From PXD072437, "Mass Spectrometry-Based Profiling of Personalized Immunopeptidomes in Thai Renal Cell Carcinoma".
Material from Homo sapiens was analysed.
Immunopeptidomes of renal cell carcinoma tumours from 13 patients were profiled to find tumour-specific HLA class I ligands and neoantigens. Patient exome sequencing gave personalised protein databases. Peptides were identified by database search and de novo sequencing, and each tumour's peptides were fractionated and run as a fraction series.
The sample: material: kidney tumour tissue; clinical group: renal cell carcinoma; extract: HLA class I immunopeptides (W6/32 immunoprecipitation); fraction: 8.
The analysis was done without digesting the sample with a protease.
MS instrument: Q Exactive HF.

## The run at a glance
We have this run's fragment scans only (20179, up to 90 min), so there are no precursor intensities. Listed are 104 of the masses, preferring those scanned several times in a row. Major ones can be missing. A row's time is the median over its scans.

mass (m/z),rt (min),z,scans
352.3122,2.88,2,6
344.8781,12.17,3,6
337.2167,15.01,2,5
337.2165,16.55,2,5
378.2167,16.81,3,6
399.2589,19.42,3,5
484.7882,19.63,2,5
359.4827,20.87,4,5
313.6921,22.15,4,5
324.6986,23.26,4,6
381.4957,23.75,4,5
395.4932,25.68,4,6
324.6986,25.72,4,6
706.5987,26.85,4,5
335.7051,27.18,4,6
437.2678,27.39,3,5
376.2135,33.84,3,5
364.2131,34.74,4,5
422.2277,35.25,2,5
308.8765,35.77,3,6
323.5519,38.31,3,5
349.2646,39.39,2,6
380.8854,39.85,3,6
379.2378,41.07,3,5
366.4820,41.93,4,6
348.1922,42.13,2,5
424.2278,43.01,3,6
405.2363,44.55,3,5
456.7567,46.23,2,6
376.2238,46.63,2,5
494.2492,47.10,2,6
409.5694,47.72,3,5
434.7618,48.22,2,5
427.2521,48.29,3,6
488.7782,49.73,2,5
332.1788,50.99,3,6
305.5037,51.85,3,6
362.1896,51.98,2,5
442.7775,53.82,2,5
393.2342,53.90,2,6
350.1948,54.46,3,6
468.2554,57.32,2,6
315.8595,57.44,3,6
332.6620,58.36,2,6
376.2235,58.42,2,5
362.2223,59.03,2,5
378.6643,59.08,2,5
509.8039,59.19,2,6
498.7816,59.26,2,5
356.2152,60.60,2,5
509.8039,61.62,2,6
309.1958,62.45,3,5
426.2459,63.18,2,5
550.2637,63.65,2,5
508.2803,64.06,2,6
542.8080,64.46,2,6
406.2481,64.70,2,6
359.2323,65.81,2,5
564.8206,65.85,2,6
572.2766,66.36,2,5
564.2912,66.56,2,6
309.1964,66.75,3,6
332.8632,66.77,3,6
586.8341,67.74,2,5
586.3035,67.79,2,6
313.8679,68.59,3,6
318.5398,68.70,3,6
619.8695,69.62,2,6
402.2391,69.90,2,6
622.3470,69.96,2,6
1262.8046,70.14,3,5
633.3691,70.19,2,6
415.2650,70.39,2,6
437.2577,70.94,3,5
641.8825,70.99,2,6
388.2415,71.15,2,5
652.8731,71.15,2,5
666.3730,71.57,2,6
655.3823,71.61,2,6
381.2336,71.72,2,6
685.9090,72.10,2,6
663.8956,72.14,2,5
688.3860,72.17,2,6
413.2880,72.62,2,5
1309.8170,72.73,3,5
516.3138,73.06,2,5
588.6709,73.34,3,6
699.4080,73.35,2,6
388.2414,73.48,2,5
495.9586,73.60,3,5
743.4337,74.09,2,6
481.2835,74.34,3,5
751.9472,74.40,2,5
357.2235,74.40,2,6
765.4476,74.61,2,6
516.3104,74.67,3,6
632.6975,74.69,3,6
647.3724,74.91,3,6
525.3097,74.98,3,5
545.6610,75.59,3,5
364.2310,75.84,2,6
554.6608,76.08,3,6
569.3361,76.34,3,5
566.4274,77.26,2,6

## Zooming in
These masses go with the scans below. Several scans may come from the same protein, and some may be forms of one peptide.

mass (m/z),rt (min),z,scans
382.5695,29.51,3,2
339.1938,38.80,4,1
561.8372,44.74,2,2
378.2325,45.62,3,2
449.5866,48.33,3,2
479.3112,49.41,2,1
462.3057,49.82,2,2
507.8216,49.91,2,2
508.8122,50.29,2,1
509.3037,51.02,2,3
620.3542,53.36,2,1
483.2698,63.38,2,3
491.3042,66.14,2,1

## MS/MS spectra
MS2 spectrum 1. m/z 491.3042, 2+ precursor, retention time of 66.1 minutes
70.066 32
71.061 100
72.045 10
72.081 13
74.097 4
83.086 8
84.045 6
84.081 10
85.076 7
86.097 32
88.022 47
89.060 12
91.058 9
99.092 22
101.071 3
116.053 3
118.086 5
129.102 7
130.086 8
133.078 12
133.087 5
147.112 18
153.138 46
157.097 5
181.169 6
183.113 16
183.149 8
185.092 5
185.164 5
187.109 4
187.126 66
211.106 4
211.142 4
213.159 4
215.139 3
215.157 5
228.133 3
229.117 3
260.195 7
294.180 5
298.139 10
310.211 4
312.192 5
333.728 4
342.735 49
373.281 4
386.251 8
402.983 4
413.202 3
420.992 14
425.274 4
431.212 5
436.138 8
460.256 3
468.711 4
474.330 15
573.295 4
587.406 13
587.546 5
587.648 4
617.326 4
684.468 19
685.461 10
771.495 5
Possible peptides:
1. [Gln->pyro-Glu]-QVSPLTLLK	almost certain
Source protein: Alpha-2-antiplasmin (SERPINF2, P08697)
Identified fragments:
70.066,Imm-P
72.081,Imm-V
84.045,a_1
84.081,Imm-K-NH3
86.097,Imm-L/I
101.071,Imm-Q
129.102,y_1-H2O
130.086,y_1-NH3
147.112,y_1
183.113,a_2
211.106,b_2
260.195,y_2
294.180,int(PLT-H2O)
298.139,b_3
312.192,int(PLT)
333.728,y_6-H2O^2+
342.735,y_6^2+
373.281,y_3
386.251,y_7^2+
425.274,int(PLTL)
474.330,y_4
587.406,y_5
684.468,y_6
771.495,y_7

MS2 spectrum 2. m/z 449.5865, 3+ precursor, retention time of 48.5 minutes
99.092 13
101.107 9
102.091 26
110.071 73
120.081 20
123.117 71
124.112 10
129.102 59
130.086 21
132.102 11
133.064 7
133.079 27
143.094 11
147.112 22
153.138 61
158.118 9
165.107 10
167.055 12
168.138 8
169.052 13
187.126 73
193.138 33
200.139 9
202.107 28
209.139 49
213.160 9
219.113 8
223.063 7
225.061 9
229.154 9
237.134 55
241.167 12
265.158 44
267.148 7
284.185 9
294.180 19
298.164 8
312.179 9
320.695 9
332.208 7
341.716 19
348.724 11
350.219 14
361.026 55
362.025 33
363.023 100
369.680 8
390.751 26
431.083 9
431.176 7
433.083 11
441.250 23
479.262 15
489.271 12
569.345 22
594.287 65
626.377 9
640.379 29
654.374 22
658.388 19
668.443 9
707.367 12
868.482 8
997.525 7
Possible peptides:
1. HVLEDIAKFFK	almost certain
Source protein: COMM domain-containing protein 8 (COMMD8, Q9NX08)
Identified fragments:
101.107,Imm-K
110.071,Imm-H
120.081,Imm-F
129.102,y_1-H2O
130.086,y_1-NH3
147.112,y_1
209.139,a_2
237.134,b_2
294.180,y_2
312.179,y_5-NH3^2+
320.695,y_5^2+
332.208,b_3-H2O
350.219,b_3
441.250,y_3
479.262,b_4
569.345,y_4
594.287,b_5
640.379,y_5
707.367,b_6
868.482,y_7
997.525,y_8

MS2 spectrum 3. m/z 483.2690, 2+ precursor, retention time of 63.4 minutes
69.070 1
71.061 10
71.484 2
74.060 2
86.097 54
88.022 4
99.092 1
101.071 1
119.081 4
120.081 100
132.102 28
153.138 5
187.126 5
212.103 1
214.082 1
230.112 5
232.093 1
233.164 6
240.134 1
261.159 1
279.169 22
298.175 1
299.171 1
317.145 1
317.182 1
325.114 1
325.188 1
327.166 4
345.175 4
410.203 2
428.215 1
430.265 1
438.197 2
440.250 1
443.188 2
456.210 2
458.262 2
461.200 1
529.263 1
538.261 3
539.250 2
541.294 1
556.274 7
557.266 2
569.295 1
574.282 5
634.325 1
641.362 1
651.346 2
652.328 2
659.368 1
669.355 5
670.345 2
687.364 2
Possible peptides:
1. TQSGSLLFI	almost certain
Source protein: Serpin H1 (SERPINH1, P50454)
Identified fragments:
74.060,a_1
86.097,Imm-L/I
101.071,Imm-Q
120.081,Imm-F
132.102,y_1
212.103,b_2-H2O
214.082,int(SGS-H2O)
230.112,b_2
232.093,int(SGS)
261.159,y_2-H2O
279.169,y_2
317.145,b_3
345.175,int(SGSL)
443.188,b_5-H2O
461.200,b_5
556.274,b_6-H2O
574.282,b_6
659.368,a_7
669.355,b_7-H2O
670.345,b_7-NH3
687.364,b_7

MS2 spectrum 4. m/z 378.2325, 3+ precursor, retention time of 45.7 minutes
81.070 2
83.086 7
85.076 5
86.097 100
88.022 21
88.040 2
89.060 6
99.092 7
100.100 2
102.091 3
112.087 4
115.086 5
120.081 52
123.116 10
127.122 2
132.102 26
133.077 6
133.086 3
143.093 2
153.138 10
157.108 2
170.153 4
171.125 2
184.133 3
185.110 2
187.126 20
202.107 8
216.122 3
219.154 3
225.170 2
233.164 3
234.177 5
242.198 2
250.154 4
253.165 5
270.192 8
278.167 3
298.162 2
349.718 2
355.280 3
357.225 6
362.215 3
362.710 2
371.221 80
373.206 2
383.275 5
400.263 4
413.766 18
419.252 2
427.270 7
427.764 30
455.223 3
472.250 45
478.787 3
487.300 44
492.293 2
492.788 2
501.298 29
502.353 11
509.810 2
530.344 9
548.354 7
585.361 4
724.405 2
Possible peptides:
1. RISDIRLFI	almost certain
Source protein: NSFL1 cofactor p47 (NSFL1C, Q9UNZ2)
Identified fragments:
86.097,Imm-L/I
88.040,Imm-D
112.087,Imm-R-NH3
120.081,Imm-F
132.102,y_1
242.198,a_2
253.165,b_2-NH3
270.192,b_2
357.225,b_3
362.215,b_6-H2O^2+
362.710,b_6-NH3^2+
371.221,b_6^2+
383.275,int(IRL)
419.252,b_7-NH3^2+
427.764,b_7^2+
455.223,b_4-NH3
472.250,b_4
492.293,b_8-H2O^2+
492.788,b_8-NH3^2+
501.298,b_8^2+
530.344,y_4-H2O
548.354,y_4
724.405,b_6-NH3

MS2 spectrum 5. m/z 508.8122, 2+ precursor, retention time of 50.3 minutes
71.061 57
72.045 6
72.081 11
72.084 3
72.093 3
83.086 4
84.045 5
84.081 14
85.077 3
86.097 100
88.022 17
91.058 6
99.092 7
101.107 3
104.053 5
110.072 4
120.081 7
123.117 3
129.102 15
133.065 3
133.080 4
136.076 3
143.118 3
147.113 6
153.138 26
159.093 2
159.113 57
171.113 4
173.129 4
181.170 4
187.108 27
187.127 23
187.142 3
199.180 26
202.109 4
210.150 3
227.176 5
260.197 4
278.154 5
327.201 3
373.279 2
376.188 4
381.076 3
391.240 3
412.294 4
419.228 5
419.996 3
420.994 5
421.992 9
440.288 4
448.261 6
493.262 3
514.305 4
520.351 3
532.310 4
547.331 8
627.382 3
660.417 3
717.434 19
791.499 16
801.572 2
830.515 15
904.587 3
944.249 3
Possible peptides:
1. SVLGIVGIMK	almost certain
Source protein: Uroplakin-1b (UPK1B, O75841)
Identified fragments:
72.081,Imm-V
84.081,Imm-K-NH3
86.097,Imm-L/I
101.107,Imm-K
104.053,Imm-M
129.102,y_1-H2O
143.118,int(LG-CO)
147.113,y_1
159.113,a_2
171.113,int(LG)
187.108,b_2
278.154,y_2
327.201,int(GIVG)
391.240,y_3
448.261,y_4
547.331,y_5
660.417,y_6
717.434,y_7
830.515,y_8

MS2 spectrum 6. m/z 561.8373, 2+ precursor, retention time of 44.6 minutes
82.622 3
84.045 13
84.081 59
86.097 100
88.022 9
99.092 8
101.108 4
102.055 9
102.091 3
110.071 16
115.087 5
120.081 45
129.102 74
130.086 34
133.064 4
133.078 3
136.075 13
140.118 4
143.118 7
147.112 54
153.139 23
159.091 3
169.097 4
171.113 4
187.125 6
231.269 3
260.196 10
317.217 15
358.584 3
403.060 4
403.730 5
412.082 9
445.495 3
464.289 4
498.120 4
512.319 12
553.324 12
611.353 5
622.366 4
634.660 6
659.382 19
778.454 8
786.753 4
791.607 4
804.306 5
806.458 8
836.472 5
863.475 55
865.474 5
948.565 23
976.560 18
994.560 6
Possible peptides:
1. RILEFFGLK	almost certain
Source protein: Protein disulfide-isomerase (P4HB, P07237)
Identified fragments:
84.045,Imm-E-H2O
84.081,Imm-K-NH3
86.097,Imm-L/I
101.108,Imm-K
102.055,Imm-E
120.081,Imm-F
129.102,y_1-H2O
130.086,y_1-NH3
143.118,int(GL-CO)
147.112,y_1
171.113,int(GL)
260.196,y_2
317.217,y_3
403.730,b_6^2+
464.289,y_4
512.319,b_4
553.324,precursor-NH3^2+
611.353,y_5
659.382,b_5
778.454,a_6
806.458,b_6
863.475,b_7
948.565,a_8
976.560,b_8

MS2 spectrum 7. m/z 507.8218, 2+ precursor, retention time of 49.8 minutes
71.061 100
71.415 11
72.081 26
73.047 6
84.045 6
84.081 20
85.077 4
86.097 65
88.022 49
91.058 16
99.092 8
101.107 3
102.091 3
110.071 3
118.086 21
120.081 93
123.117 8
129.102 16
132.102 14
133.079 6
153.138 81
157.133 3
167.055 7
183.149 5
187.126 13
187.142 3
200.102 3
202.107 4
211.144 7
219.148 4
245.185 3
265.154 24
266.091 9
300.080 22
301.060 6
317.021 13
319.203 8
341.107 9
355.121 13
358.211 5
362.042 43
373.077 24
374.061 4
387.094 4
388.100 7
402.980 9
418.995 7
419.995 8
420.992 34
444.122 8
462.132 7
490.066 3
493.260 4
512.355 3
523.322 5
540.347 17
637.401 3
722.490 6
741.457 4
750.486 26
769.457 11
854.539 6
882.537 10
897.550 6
Possible peptides:
1. KVAQLPLFV	highly likely
Source protein: Neuronal pentraxin-2 (NPTX2, P47972)
Identified fragments:
72.081,Imm-V
84.045,Imm-Q-NH3
84.081,Imm-K-NH3
86.097,Imm-L/I
101.107,a_1
118.086,y_1
120.081,Imm-F
211.144,b_2-NH3
265.154,y_2
319.203,b_6^2+
358.211,int(PLF)
512.355,a_5
523.322,b_5-NH3
540.347,b_5
637.401,b_6
722.490,a_7
750.486,b_7
897.550,b_8

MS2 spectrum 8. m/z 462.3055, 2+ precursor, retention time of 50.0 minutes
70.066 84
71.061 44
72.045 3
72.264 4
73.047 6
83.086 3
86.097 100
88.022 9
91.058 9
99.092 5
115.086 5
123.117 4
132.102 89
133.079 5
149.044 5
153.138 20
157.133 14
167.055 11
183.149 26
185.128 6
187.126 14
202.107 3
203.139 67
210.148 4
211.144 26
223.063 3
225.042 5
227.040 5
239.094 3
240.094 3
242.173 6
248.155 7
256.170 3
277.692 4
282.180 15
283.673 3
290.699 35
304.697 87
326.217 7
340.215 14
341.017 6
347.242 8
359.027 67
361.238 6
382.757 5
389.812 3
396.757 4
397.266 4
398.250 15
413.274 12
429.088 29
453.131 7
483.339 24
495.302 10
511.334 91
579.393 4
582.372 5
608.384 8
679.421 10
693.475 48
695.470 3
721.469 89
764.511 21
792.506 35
Possible peptides:
1. GRALIPLAL	highly likely
2. LQRLPLAL	less likely
More than one peptide fits the precursor and some of the fragments.
Source protein: Protein unc-45 homolog A (UNC45A, Q9H3U1)
Identified fragments (top candidate):
70.066,Imm-P
86.097,Imm-L/I
132.102,y_1
183.149,int(IP-CO)
185.128,y_2-H2O
203.139,y_2
211.144,int(IP)
256.170,b_5^2+
282.180,int(PLA)
304.697,b_6^2+
361.238,b_7^2+
396.757,b_8^2+
398.250,b_4
413.274,y_4
483.339,a_5
511.334,b_5
608.384,b_6
693.475,a_7
721.469,b_7
764.511,a_8
792.506,b_8

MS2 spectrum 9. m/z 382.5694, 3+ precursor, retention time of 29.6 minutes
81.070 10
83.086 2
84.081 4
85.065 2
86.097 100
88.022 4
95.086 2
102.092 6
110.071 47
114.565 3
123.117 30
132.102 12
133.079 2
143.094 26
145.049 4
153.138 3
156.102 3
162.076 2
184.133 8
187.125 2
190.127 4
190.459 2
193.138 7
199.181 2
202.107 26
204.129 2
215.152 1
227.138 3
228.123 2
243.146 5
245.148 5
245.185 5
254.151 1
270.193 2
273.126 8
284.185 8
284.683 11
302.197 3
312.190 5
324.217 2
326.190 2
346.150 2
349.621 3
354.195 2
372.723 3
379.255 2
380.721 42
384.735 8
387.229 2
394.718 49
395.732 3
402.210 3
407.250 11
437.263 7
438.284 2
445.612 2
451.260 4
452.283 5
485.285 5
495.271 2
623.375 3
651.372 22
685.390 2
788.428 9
Possible peptides:
1. RIHPFHILI	almost certain
Source protein: RNA-binding protein RO60 (RO60, P10155)
Identified fragments:
86.097,Imm-L/I
110.071,Imm-H
132.102,y_1
204.129,b_3^2+
245.185,y_2
270.193,b_2
326.190,b_5^2+
379.255,a_3
394.718,b_6^2+
407.250,b_3
451.260,b_7^2+
495.271,int(IHPF)
623.375,a_5
651.372,b_5
788.428,b_6

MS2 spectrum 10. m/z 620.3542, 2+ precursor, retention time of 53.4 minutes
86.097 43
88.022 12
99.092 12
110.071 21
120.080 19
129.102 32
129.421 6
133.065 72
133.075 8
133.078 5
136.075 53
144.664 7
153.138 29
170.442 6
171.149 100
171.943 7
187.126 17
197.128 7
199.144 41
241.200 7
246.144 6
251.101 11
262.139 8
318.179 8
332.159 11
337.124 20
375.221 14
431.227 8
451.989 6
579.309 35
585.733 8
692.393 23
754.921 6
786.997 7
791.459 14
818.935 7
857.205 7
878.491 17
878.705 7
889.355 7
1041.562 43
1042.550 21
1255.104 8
Possible peptides:
1. VVYSVIGFIDK	almost certain
Source protein: Unconventional myosin-Id (MYO1D, O94832)
Identified fragments:
86.097,Imm-L/I
120.080,Imm-F
129.102,y_1-H2O
136.075,Imm-Y
171.149,a_2
199.144,b_2
251.101,int(YS)
262.139,y_2
318.179,int(IGF)
375.221,y_3
431.227,b_4-H2O
579.309,y_5
692.393,y_6
791.459,y_7
878.491,y_8
1041.562,y_9

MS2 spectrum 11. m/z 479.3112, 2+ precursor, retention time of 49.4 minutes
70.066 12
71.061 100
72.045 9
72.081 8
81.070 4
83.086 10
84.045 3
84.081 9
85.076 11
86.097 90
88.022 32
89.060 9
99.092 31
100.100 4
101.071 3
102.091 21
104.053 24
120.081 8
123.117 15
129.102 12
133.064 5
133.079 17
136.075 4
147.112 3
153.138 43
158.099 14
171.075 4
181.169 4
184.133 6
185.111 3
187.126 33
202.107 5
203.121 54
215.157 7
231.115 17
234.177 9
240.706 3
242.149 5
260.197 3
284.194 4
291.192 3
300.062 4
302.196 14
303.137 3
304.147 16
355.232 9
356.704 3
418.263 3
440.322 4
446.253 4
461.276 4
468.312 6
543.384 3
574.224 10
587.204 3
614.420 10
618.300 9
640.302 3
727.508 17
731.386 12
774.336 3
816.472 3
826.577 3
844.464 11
Possible peptides:
1. MVLAAVLLK	almost certain
Source protein: NADH-ubiquinone oxidoreductase chain 4 (MT-ND4, P03905)
Identified fragments:
72.081,Imm-V
84.081,Imm-K-NH3
86.097,Imm-L/I
104.053,Imm-M
129.102,y_1-H2O
147.112,y_1
203.121,a_2
231.115,b_2
242.149,int(AAV)
260.197,y_2
284.194,int(VLA)
355.232,int(VLAA)
543.384,y_5
614.420,y_6
727.508,y_7
826.577,y_8

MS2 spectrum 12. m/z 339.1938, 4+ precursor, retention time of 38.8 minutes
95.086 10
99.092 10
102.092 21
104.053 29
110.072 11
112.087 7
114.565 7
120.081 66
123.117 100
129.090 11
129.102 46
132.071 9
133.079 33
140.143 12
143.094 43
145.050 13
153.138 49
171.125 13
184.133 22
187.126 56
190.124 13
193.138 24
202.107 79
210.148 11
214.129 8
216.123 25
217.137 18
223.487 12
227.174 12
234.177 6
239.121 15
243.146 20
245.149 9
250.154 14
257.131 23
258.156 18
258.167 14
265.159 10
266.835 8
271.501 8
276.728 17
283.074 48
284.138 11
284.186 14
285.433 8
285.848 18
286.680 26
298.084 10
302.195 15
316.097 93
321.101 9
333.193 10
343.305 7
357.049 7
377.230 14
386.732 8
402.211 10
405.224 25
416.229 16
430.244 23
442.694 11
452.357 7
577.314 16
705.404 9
Possible peptides:
1. RTFMIKFPWK	almost certain
Source protein: Spatacsin (SPG11, Q96JI7)
Identified fragments:
104.053,Imm-M
112.087,Imm-R-NH3
120.081,Imm-F
129.102,y_1-H2O
258.156,b_2
333.193,y_2
377.230,a_3
405.224,b_3
430.244,y_3
577.314,y_4
705.404,y_5

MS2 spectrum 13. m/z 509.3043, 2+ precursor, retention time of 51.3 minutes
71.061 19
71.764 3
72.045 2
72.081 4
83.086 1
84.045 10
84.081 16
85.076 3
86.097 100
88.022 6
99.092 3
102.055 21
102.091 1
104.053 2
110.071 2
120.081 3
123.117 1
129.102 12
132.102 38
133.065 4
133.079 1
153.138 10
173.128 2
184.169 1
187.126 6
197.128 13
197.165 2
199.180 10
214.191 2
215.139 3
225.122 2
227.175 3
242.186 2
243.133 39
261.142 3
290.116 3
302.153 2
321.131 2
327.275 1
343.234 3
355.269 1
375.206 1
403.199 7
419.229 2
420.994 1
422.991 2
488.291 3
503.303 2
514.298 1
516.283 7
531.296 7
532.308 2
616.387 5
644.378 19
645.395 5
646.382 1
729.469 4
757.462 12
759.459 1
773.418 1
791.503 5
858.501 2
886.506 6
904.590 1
Possible peptides:
1. KITGMLLEI	about even
2. KITGMLLEL	about even
These differ only by I and L, which have the same mass.
Source protein: Polyadenylate-binding protein 1 (PABPC1, P11940) (or a close relative)
Identified fragments (top candidate):
84.045,Imm-E-H2O
84.081,Imm-K-NH3
86.097,Imm-L/I
102.055,Imm-E
104.053,Imm-M
132.102,y_1
197.128,int(IT-H2O)
199.180,int(LL-CO)
214.191,a_2
215.139,int(IT)
227.175,int(LL)
242.186,b_2
243.133,y_2-H2O
261.142,y_2
290.116,int(TGM)
302.153,int(GML)
343.234,b_3
403.199,int(ITGM)
503.303,a_5
531.296,b_5
616.387,a_6
644.378,b_6
729.469,a_7
757.462,b_7
886.506,b_8

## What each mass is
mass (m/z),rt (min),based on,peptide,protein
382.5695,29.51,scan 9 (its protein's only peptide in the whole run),RIHPFHILI,RO60 (rests on one peptide)
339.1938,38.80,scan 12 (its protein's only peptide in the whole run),RTFMIKFPWK,SPG11 (rests on one peptide)
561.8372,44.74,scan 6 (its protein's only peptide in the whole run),RILEFFGLK,P4HB (rests on one peptide)
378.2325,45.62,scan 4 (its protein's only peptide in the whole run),RISDIRLFI,NSFL1C (rests on one peptide)
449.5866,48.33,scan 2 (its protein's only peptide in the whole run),HVLEDIAKFFK,COMMD8 (rests on one peptide)
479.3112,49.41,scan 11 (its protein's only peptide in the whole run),MVLAAVLLK,MT-ND4 (rests on one peptide)
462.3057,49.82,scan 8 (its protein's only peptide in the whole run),GRALIPLAL,UNC45A (rests on one peptide)
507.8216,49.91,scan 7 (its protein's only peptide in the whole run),KVAQLPLFV,NPTX2 (rests on one peptide)
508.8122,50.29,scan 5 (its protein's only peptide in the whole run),SVLGIVGIMK,UPK1B (rests on one peptide)
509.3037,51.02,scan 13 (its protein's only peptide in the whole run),KITGMLLEI (I or L uncertain),PABPC1 (or a close relative) (rests on one peptide)
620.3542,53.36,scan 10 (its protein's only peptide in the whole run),VVYSVIGFIDK,MYO1D (rests on one peptide)
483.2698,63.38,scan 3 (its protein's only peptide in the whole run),TQSGSLLFI,SERPINH1 (rests on one peptide)
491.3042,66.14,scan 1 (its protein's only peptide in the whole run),[Gln->pyro-Glu]-QVSPLTLLK,SERPINF2 (rests on one peptide)